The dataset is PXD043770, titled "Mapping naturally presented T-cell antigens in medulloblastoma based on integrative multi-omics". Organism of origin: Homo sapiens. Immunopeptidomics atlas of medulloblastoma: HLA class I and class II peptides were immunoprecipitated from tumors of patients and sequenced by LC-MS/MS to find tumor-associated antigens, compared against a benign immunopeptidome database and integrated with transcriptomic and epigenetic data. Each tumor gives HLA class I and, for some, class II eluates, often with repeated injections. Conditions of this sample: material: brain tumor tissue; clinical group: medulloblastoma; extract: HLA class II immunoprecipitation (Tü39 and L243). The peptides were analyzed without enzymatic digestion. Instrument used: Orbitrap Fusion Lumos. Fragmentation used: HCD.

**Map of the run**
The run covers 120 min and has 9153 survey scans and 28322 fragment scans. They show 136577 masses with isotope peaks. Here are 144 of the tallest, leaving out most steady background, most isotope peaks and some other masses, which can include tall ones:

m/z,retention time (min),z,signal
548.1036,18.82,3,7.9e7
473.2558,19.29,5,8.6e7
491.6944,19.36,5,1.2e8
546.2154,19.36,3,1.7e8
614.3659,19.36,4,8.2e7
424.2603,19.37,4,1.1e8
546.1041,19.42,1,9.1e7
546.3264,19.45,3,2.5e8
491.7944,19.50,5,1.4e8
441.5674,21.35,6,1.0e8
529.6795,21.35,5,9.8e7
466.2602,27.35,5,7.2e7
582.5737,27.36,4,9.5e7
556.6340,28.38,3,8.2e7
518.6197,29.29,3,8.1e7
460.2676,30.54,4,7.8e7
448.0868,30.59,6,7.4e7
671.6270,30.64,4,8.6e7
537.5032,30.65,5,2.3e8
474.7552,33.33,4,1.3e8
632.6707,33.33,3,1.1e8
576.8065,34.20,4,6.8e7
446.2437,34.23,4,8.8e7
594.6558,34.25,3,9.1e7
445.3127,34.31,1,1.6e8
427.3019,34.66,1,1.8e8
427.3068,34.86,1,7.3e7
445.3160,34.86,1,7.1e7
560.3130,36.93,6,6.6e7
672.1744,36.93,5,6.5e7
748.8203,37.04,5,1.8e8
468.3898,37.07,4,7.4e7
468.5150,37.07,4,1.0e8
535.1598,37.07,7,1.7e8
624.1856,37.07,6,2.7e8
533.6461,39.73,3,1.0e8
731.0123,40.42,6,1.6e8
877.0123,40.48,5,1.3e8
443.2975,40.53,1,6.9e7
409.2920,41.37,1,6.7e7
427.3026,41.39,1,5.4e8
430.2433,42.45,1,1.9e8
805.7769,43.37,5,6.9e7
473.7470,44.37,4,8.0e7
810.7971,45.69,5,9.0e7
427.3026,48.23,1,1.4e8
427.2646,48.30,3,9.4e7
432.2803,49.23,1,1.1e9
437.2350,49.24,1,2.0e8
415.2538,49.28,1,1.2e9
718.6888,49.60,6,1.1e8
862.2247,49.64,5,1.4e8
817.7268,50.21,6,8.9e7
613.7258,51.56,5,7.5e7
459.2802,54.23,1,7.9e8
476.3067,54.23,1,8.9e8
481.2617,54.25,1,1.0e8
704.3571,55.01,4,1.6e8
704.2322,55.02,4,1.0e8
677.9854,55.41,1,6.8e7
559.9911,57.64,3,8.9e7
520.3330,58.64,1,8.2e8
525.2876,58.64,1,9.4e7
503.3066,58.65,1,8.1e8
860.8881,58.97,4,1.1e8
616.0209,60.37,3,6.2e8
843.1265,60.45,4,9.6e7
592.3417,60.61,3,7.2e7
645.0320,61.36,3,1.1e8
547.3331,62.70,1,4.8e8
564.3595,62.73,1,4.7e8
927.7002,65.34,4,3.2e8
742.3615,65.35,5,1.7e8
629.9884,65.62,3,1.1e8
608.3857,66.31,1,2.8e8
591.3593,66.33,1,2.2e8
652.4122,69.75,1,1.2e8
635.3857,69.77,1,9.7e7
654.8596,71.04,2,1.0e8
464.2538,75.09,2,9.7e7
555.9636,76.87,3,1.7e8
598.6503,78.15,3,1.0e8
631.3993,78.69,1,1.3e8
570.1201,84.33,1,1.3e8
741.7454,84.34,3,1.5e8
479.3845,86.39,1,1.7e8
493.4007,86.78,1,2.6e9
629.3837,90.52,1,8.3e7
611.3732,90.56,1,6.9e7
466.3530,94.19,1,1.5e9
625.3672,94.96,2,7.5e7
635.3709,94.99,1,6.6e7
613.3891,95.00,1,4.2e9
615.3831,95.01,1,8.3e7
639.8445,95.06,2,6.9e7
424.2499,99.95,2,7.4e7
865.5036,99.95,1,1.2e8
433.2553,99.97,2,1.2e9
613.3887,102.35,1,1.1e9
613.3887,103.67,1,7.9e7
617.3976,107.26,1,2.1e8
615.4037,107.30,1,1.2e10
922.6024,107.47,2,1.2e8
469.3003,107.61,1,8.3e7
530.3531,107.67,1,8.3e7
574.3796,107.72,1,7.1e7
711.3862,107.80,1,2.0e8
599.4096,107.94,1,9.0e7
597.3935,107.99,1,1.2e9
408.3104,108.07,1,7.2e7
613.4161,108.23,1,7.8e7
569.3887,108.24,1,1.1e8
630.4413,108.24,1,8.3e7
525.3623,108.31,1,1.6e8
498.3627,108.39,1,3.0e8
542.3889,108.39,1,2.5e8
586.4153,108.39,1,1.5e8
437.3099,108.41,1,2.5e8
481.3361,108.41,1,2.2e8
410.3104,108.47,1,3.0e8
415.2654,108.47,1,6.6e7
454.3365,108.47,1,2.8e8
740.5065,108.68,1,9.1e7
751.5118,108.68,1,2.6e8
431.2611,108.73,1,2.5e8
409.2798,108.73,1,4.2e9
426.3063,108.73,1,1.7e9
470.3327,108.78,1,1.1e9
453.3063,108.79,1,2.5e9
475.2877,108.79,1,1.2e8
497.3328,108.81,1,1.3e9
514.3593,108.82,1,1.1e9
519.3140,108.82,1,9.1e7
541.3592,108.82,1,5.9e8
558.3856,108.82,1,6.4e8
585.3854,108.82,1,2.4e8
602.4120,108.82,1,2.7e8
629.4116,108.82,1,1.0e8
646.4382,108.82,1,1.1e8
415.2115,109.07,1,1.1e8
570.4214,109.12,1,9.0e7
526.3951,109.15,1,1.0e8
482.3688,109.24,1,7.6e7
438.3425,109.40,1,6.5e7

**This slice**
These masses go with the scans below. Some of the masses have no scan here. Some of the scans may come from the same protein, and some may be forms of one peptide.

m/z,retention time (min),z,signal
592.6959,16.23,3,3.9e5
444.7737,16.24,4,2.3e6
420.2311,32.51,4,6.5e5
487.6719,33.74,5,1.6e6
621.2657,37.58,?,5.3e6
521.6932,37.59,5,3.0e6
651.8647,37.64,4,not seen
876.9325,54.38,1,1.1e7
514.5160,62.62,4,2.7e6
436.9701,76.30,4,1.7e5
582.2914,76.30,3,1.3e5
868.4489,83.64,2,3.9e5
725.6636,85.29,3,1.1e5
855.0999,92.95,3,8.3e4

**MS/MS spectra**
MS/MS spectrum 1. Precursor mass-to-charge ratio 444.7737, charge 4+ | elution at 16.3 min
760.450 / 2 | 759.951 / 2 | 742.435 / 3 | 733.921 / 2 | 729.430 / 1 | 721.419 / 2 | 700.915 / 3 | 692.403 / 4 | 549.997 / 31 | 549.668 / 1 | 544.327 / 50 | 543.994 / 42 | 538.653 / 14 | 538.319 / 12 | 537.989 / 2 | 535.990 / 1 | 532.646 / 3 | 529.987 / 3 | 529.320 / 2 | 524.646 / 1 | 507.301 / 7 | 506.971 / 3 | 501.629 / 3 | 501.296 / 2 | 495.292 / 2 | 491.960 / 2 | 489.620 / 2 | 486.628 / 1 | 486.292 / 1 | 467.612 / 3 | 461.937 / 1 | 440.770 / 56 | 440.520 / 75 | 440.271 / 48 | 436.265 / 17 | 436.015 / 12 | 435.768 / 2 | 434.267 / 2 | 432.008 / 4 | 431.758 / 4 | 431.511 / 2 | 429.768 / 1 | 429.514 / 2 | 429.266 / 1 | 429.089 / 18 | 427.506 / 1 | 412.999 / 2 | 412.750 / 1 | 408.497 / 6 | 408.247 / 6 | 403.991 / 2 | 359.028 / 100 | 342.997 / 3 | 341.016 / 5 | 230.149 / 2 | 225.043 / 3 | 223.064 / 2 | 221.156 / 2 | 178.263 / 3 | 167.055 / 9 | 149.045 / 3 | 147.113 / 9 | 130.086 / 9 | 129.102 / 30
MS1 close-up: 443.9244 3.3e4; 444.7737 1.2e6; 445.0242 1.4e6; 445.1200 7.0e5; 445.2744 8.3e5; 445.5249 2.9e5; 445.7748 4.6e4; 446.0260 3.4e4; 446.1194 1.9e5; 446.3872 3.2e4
Assignments:
y1-H2O 129.102
y1-NH3 130.086
y1 147.113
b3(2+) 221.156
y12(4+) 412.750
y12(4+) 13C 412.999
precursor-H2O(4+) 440.271
precursor-NH3(4+) 440.520
precursor-NH3(4+) 13C 440.770
b10(3+) 467.612
b11(3+) 501.296
b7(2+) 507.301
b12(3+) 543.994
b12(3+) 13C 544.327
y12(3+) 549.997
b10-NH3(2+) 692.403
b10(2+) 700.915
b11-H2O(2+) 742.435
Best candidate: KRRWMVRKMKTKK, probability 0.95

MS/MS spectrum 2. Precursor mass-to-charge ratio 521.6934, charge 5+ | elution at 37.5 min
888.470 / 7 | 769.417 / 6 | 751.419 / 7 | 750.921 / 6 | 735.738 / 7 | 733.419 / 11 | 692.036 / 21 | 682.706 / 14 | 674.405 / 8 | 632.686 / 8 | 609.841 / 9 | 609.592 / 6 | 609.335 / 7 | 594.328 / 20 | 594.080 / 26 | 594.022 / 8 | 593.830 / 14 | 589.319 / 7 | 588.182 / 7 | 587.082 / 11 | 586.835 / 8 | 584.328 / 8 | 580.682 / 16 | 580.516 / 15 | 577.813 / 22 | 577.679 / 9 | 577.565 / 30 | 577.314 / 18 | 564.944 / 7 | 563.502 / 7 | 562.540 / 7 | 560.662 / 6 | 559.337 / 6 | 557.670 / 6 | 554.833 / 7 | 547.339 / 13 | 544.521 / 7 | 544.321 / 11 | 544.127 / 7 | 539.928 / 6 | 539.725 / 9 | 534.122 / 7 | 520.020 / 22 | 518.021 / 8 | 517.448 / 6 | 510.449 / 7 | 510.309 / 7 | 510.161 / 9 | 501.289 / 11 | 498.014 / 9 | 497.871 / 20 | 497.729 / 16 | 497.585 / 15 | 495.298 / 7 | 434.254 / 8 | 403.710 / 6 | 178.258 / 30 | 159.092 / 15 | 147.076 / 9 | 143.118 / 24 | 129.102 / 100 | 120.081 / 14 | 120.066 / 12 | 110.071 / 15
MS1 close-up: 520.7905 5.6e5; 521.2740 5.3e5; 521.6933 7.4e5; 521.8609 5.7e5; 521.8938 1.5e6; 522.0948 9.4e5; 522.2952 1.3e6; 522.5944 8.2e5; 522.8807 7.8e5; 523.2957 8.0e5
Assignments:
imm H 110.071
y1 120.066
imm F 120.081
a2 143.118
y14(2+) 750.921
y14(2+) 13C 751.419
y21(3+) 769.417
y8 888.470
Best candidate: GIKPEDKAHKAATKIQASFRGHIT, probability 0.60

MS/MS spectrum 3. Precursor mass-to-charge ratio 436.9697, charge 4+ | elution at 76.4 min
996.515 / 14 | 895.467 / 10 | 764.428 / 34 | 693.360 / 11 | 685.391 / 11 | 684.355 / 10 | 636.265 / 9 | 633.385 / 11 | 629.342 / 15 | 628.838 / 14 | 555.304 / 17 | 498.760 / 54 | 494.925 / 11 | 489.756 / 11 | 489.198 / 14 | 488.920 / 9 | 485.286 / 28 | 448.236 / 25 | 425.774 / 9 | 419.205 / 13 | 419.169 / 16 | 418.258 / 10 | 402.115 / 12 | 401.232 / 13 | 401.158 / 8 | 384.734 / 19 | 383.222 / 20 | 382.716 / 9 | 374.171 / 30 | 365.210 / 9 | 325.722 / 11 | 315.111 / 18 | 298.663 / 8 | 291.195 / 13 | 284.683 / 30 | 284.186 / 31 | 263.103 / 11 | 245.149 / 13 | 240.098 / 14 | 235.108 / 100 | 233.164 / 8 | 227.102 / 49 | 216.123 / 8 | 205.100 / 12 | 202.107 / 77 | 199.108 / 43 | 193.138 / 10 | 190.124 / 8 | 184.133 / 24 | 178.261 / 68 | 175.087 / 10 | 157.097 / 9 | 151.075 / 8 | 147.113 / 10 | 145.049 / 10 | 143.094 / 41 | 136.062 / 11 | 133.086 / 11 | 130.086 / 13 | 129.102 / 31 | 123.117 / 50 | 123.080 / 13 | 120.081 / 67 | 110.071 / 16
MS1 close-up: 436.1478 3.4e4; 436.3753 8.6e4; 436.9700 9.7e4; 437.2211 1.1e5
Assignments:
imm F 120.081
y1-H2O 129.102
y1-NH3 130.086
y1 147.113
a2 235.108
b2 263.103
int. FPE 374.171
y6(2+) 382.716
y7(2+) 448.236
b4 489.198
y8-H2O(2+) 489.756
y12(3+) 494.925
y8(2+) 498.760
y9(2+) 555.304
y10(2+) 628.838
y10(2+) 13C 629.342
y5 633.385
b5 636.265
y11-H2O(2+) 684.355
y11(2+) 693.360
y6 764.428
y7 895.467
y8 996.515
Best candidate: DFPEFLTMMARKMK, probability 0.99

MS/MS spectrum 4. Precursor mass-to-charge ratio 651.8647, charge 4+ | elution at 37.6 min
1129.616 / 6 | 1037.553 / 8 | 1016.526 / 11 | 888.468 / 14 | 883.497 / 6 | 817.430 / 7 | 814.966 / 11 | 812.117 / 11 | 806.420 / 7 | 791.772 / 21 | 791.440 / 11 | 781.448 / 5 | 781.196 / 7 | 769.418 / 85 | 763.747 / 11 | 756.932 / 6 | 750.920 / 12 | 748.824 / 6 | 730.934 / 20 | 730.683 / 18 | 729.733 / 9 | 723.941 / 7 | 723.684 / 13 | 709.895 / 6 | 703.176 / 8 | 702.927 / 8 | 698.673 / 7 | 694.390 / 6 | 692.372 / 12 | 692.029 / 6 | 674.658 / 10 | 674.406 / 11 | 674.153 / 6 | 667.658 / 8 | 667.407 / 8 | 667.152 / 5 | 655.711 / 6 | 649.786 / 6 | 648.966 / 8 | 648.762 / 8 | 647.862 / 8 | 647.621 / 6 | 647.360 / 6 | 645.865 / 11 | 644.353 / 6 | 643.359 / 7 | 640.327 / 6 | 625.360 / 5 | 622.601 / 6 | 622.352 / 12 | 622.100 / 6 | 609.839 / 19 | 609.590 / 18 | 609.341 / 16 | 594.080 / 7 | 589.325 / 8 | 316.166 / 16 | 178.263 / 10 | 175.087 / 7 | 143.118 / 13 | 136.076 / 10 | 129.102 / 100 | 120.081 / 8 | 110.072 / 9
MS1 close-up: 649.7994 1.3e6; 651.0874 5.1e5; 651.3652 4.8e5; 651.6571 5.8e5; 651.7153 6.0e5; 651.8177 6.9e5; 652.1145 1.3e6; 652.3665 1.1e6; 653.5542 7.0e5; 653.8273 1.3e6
Assignments:
imm H 110.072
imm F 120.081
a2 143.118
y16(3+) 589.325
y22(4+) 609.341
y22(4+) 13C 609.590
y22(4+) 13C2 609.839
b6 640.327
precursor-H2O(4+) 647.360
y18(3+) 655.711
y14(2+) 750.920
y21(3+) 769.418
b22(3+) 791.440
b22(3+) 13C 791.772
y22(3+) 812.117
y15(2+) 814.966
y7 817.430
y16(2+) 883.497
y8 888.468
y9 1016.526
y10 1129.616
Best candidate: GIKPEDKAHKAATKIQASFRGHIT, probability 0.90

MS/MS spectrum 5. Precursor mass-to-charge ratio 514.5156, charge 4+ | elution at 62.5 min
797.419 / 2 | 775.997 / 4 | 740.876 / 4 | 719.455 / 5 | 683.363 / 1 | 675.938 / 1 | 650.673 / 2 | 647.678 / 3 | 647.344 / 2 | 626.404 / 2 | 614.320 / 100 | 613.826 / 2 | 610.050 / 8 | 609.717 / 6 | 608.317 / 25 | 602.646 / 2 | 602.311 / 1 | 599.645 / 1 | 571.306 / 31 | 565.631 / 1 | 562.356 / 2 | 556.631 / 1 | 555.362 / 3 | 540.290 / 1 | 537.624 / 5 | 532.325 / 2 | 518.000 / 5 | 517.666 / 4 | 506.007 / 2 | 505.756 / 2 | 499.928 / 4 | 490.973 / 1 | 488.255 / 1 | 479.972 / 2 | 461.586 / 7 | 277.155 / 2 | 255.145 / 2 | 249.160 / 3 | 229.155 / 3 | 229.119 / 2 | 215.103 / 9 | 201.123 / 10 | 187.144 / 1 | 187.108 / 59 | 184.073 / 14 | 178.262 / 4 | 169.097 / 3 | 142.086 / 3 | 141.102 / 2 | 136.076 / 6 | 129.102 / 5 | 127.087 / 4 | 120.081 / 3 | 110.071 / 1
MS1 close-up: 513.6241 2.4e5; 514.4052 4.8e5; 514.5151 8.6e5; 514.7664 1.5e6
Assignments:
imm F 120.081
imm Y 136.076
a2 187.108
int. VE-CO 201.123
b2 215.103
int. VE 229.119
y2-NH3 255.145
y10(3+) 461.586
y11(3+) 499.928
y4 532.325
y12(3+) 537.624
y8(2+) 540.290
y13(3+) 571.306
y9(2+) 613.826
y14(3+) 614.320
y15(3+) 647.344
y15(3+) 13C 647.678
y10-NH3(2+) 683.363
y11-NH3(2+) 740.876
y12-NH3(2+) 797.419
Best candidate: DVETIDRFNNYRLFPR, probability 0.99

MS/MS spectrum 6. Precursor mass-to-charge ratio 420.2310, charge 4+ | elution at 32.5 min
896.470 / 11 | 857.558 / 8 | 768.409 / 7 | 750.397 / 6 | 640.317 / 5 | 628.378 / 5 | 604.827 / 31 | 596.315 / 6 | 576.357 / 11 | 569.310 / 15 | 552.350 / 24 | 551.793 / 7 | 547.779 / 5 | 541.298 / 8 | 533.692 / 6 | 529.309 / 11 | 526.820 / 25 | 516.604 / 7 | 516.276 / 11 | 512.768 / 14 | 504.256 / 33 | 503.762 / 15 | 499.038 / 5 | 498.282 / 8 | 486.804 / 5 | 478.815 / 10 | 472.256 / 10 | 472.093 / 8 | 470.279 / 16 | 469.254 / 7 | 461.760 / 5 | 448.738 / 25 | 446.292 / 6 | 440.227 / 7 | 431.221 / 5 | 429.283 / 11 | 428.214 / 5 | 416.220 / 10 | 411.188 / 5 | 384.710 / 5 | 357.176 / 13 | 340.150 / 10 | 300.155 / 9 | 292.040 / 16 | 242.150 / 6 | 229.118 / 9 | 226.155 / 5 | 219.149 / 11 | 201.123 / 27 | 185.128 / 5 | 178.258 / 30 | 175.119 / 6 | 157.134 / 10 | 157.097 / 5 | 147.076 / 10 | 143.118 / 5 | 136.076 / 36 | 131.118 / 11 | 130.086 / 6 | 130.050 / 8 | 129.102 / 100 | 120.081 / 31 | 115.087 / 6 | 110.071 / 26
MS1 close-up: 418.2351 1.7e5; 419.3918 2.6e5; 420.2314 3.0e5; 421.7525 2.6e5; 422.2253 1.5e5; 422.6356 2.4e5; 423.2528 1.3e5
Assignments:
imm H 110.071
y1-NH3 130.050
y1 147.076
b2 242.150
int. DLA 300.155
b3-NH3 340.150
b3 357.176
y6(2+) 384.710
int. QDLA 428.214
y8-NH3(2+) 440.227
y8(2+) 448.738
y9-H2O(2+) 503.762
y9-NH3(2+) 504.256
y9(2+) 512.768
b5 541.298
y10(2+) 569.310
y11-NH3(2+) 596.315
y11(2+) 604.827
y5 640.317
y6-H2O 750.397
y6 768.409
y8 896.470
Best candidate: LQDLALQGAKERAHQ, probability 0.99

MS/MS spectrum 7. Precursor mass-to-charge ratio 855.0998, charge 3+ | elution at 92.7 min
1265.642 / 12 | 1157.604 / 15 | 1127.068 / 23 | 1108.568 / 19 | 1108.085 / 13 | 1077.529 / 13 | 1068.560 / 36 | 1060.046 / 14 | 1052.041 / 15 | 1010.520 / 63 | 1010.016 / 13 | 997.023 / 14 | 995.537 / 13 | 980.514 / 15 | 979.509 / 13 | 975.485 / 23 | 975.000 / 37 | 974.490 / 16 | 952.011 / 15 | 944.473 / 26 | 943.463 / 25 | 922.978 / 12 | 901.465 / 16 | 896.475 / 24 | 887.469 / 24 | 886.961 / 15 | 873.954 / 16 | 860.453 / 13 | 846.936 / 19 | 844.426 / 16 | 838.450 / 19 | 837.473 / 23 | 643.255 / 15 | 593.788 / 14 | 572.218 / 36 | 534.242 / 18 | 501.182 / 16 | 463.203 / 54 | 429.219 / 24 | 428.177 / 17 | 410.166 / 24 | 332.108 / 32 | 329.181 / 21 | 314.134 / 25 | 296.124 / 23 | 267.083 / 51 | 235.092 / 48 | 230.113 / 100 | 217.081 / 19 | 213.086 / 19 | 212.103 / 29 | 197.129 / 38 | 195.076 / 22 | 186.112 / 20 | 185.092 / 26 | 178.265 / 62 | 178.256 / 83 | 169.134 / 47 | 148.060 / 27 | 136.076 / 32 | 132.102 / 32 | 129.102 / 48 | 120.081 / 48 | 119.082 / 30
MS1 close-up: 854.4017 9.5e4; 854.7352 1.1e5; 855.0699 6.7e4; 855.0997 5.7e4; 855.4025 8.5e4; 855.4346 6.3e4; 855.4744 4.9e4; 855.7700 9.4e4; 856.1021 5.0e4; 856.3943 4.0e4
Assignments:
imm F 120.081
y1 148.060
a2 185.092
b2-H2O 195.076
b2 213.086
y2-H2O 217.081
y2 235.092
b3-H2O 296.124
b3 314.134
y3-NH3 332.108
b4-H2O 410.166
b4 428.177
b10(2+) 593.788
y8 979.509
y8 13C 980.514
y18-NH3(2+) 1060.046
y18(2+) 1068.560
b19(2+) 1108.085
y9 1108.568
Best candidate: DPTNPFRFPNIGVEKFLELNSE, probability 0.90

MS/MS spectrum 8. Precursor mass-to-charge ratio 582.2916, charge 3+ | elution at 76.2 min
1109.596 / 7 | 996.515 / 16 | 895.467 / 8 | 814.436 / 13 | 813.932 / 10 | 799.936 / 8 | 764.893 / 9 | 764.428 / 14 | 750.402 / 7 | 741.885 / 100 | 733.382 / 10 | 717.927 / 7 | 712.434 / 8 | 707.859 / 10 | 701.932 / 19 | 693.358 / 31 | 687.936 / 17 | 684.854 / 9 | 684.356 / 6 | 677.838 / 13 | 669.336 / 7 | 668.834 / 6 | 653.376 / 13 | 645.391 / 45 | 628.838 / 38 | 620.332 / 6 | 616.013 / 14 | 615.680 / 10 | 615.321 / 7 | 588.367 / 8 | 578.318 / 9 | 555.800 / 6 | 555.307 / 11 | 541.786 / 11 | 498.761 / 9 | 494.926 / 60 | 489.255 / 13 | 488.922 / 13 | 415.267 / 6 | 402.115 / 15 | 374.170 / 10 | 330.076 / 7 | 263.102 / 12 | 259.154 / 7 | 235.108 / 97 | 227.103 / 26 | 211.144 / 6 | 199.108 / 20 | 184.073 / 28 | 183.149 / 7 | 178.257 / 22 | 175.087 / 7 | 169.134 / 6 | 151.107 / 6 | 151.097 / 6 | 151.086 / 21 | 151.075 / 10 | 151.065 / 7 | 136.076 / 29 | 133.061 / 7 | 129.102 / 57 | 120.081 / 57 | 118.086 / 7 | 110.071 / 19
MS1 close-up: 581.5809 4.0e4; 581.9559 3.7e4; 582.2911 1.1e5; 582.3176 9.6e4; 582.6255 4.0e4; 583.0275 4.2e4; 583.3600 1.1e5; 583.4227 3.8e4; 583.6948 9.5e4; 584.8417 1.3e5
Same neutral mass as scan 3, in a different charge state and at about the same time. Recurring here: that scan's y6, y7, y8, y8(2+), y9(2+), y10(2+), y11(2+) and y12(3+).
Assignments:
imm F 120.081
y1-H2O 129.102
a2 235.108
b2 263.102
int. FPE 374.170
y12(3+) 494.926
y8(2+) 498.761
y9(2+) 555.307
y10(2+) 628.838
y11-H2O(2+) 684.356
y11-H2O(2+) 13C 684.854
y11(2+) 693.358
y12(2+) 741.885
y6 764.428
y7 895.467
y8 996.515
y9 1109.596
Best candidate: DFPEFLTMMARKMK, probability 0.99

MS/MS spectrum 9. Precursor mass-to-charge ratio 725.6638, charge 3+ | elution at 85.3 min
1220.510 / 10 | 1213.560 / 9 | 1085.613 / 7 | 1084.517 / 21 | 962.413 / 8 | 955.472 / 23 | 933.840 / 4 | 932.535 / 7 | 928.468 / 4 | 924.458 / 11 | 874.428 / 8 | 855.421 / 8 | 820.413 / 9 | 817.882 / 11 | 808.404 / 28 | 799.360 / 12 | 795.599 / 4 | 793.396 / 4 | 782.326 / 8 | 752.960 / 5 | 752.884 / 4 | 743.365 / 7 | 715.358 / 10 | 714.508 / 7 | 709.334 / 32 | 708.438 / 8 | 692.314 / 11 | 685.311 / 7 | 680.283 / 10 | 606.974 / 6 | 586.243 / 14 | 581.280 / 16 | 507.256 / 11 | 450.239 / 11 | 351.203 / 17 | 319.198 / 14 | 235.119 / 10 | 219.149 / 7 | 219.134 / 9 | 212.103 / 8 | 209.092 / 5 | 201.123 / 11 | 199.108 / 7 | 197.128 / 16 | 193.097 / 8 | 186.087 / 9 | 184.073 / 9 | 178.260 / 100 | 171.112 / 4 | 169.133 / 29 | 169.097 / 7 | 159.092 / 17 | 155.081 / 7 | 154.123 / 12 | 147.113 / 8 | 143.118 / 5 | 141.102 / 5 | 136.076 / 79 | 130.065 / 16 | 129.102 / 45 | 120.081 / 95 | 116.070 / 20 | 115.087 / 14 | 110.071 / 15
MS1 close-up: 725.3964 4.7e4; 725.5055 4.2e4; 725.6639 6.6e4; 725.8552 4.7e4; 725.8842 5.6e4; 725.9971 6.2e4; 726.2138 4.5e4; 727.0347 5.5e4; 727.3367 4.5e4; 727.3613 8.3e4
Assignments:
imm F 120.081
y1-H2O 129.102
imm Y 136.076
y1 147.113
int. GQ 186.087
a2 201.123
y3 319.198
y4 450.239
y5 581.280
b6 586.243
b7 685.311
y6-NH3 692.314
y6 709.334
b8-NH3 782.326
b8 799.360
y7 808.404
y8 955.472
b9 962.413
y9 1084.517
y10 1213.560
b11 1220.510
Best candidate: IDGDGQVNYEEFVQMMTAK, probability 0.99

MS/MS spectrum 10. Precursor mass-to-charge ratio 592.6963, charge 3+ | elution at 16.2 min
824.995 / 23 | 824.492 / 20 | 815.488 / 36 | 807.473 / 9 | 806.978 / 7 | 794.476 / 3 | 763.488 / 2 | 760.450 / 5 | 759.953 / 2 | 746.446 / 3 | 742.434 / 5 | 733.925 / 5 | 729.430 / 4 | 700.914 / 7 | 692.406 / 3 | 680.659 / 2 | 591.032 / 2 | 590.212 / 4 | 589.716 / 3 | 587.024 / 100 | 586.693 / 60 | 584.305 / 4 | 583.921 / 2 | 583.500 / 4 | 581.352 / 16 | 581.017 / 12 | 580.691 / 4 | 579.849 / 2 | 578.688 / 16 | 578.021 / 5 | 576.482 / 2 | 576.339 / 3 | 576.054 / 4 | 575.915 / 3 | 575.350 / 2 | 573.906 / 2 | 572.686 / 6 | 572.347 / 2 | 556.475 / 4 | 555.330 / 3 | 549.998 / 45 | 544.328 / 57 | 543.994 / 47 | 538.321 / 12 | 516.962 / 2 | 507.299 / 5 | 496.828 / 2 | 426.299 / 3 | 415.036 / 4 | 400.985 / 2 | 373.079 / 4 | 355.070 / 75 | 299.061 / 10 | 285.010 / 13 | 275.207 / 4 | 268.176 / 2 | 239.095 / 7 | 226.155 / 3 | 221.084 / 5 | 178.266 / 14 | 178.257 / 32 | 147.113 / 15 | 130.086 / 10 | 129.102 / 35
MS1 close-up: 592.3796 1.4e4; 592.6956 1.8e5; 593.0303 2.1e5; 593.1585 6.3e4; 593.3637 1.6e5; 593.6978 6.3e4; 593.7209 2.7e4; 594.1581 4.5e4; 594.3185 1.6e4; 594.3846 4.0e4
Same neutral mass as scan 1, in a different charge state and at about the same time. Recurring here: that scan's b7(2+), b10(2+), y1 and y12(3+).
Assignments:
y1-H2O 129.102
y1-NH3 130.086
y1 147.113
b2-NH3 268.176
y2 275.207
b7(2+) 507.299
y12(3+) 549.998
y9(2+) 575.350
precursor-H2O(3+) 586.693
precursor-NH3(3+) 587.024
b10-NH3(2+) 692.406
b10(2+) 700.914
b11-H2O(2+) 742.434
y11(2+) 746.446
y6 763.488
b12-NH3(2+) 806.978
b12-NH3(2+) 13C 807.473
b12(2+) 815.488
y12(2+) 824.492
y12(2+) 13C 824.995
Best candidate: KRRWMVRKMKTKK, probability 0.99

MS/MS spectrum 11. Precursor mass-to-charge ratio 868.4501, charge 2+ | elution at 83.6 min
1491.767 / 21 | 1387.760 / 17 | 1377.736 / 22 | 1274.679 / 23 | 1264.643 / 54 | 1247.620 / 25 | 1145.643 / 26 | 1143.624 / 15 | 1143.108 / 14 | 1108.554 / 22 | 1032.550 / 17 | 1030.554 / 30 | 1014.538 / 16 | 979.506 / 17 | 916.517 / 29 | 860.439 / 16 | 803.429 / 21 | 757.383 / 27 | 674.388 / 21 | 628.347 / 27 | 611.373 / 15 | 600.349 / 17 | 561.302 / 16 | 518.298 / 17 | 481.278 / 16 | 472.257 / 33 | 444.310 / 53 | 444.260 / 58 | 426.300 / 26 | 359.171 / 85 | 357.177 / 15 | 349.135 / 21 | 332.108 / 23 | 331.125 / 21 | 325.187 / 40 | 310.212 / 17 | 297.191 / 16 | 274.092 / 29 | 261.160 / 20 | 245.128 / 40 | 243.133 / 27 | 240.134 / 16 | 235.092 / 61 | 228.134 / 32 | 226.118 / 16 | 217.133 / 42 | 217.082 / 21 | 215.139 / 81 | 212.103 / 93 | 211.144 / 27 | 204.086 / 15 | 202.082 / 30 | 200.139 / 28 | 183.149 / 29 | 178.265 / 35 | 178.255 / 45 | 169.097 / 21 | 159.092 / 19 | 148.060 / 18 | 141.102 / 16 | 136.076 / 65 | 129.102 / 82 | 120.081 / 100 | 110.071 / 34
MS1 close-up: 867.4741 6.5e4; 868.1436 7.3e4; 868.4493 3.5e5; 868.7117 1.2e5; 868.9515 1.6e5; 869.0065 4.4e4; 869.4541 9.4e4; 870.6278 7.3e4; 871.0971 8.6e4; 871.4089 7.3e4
Against scan 7, this peptide measures about 827.39 Da lighter. The peaks in common include scan 7's y1, y2, y8 and y9.
Assignments:
imm F 120.081
y1 148.060
y2-H2O 217.082
a2 217.133
y2 235.092
b2 245.128
int. PNI 325.187
y3-H2O 331.125
y3-NH3 332.108
y3 349.135
int. ELN 357.177
b3 359.171
a4 444.260
b4 472.257
int. PNIGV 481.278
int. EKFL 518.298
a6 600.349
b6 628.347
b7 757.383
y8 979.506
b9-H2O 1014.538
b9 1032.550
y9 1108.554
b10 1145.643
y11-NH3 1247.620
y11 1264.643
b11 1274.679
y12 1377.736
b12 1387.760
y13 1491.767
Best candidate: FPNIGVEKFLELNSE, probability 0.99

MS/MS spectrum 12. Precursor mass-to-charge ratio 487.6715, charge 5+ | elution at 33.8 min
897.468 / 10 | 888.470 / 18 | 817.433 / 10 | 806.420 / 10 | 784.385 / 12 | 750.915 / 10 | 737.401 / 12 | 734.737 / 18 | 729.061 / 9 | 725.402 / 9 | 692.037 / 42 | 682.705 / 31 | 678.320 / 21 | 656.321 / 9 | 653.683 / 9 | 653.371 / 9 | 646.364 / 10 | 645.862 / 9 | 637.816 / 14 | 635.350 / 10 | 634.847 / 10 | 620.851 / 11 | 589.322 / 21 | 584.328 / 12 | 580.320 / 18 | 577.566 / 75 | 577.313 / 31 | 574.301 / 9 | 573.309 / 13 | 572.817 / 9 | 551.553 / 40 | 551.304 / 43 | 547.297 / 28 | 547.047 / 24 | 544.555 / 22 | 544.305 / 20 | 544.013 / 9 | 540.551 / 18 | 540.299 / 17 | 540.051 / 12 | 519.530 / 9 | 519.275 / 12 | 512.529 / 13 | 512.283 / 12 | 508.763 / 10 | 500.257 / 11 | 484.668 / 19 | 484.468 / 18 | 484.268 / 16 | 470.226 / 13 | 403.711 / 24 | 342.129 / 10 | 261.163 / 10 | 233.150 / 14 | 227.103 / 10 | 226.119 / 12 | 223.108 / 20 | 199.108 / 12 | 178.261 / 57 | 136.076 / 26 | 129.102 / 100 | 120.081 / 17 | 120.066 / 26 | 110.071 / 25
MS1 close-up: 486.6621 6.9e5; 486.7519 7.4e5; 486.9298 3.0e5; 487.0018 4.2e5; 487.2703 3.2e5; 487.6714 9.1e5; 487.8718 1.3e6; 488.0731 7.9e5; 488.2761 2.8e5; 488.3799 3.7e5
Relative to scan 4, the neutral mass is about 170.11 Da lighter. The peaks in common include that scan's y7, y8 and y14(2+). Shifted by that mass, divided by the ion's charge: that scan's b6 to 470.226 (b4 here), b22(3+) to 734.737 (b20(3+) here).
Assignments:
imm H 110.071
y1 120.066
imm F 120.081
b4-NH3(2+) 227.103
y2 233.150
int. PED 342.129
b7(2+) 403.711
b4 470.226
precursor-NH3(5+) 484.268
precursor-NH3(5+) 13C 484.468
precursor-NH3(5+) 13C2 484.668
y9-NH3(2+) 500.257
y9(2+) 508.763
b11(2+) 589.322
y11-NH3(2+) 620.851
b12(2+) 653.371
int. PEDKAH 678.320
b20(3+) 734.737
y14(2+) 750.915
b7 806.420
y7 817.433
y8 888.470
Best candidate: KPEDKAHKAATKIQASFRGHIT, probability 0.90

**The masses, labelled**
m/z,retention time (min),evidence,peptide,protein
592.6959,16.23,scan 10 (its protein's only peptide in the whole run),KRRWMVRKMKTKK,NOL7 (rests on one peptide)
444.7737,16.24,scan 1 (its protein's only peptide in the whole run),KRRWMVRKMKTKK,NOL7 (rests on one peptide)
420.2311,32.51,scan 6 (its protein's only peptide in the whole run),LQDLALQGAKERAHQ,CHGA (rests on one peptide)
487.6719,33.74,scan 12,KPEDKAHKAATKIQASFRGHIT,GAP43
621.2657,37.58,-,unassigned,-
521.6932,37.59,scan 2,GIKPEDKAHKAATKIQASFRGHIT (uncertain),"GAP43, if the peptide is right"
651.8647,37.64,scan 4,GIKPEDKAHKAATKIQASFRGHIT,GAP43
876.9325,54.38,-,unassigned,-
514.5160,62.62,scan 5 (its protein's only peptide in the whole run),DVETIDRFNNYRLFPR,ERO1A (rests on one peptide)
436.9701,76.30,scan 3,DFPEFLTMMARKMK,CALM1
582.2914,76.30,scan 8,DFPEFLTMMARKMK,CALM1
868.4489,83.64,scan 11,FPNIGVEKFLELNSE,ADAM10
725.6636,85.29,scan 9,IDGDGQVNYEEFVQMMTAK,CALM1
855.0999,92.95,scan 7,DPTNPFRFPNIGVEKFLELNSE,ADAM10

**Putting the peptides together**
- Scans 3, 8 and 9: 2 peptides of Calmodulin-1 (CALM1, P0DP23). These scans cover residues 65-78 and 131-149 of its 149 residues.
- Scans 4 and 12: 2 peptides of Neuromodulin (GAP43, P17677). These scans cover residues 24-47 of its 238 residues. Scan 2 may belong here too.
- Scans 7 and 11: 2 peptides of Disintegrin and metalloproteinase domain-containing protein 10 (ADAM10, O14672). These scans cover residues 285-306 of its 748 residues.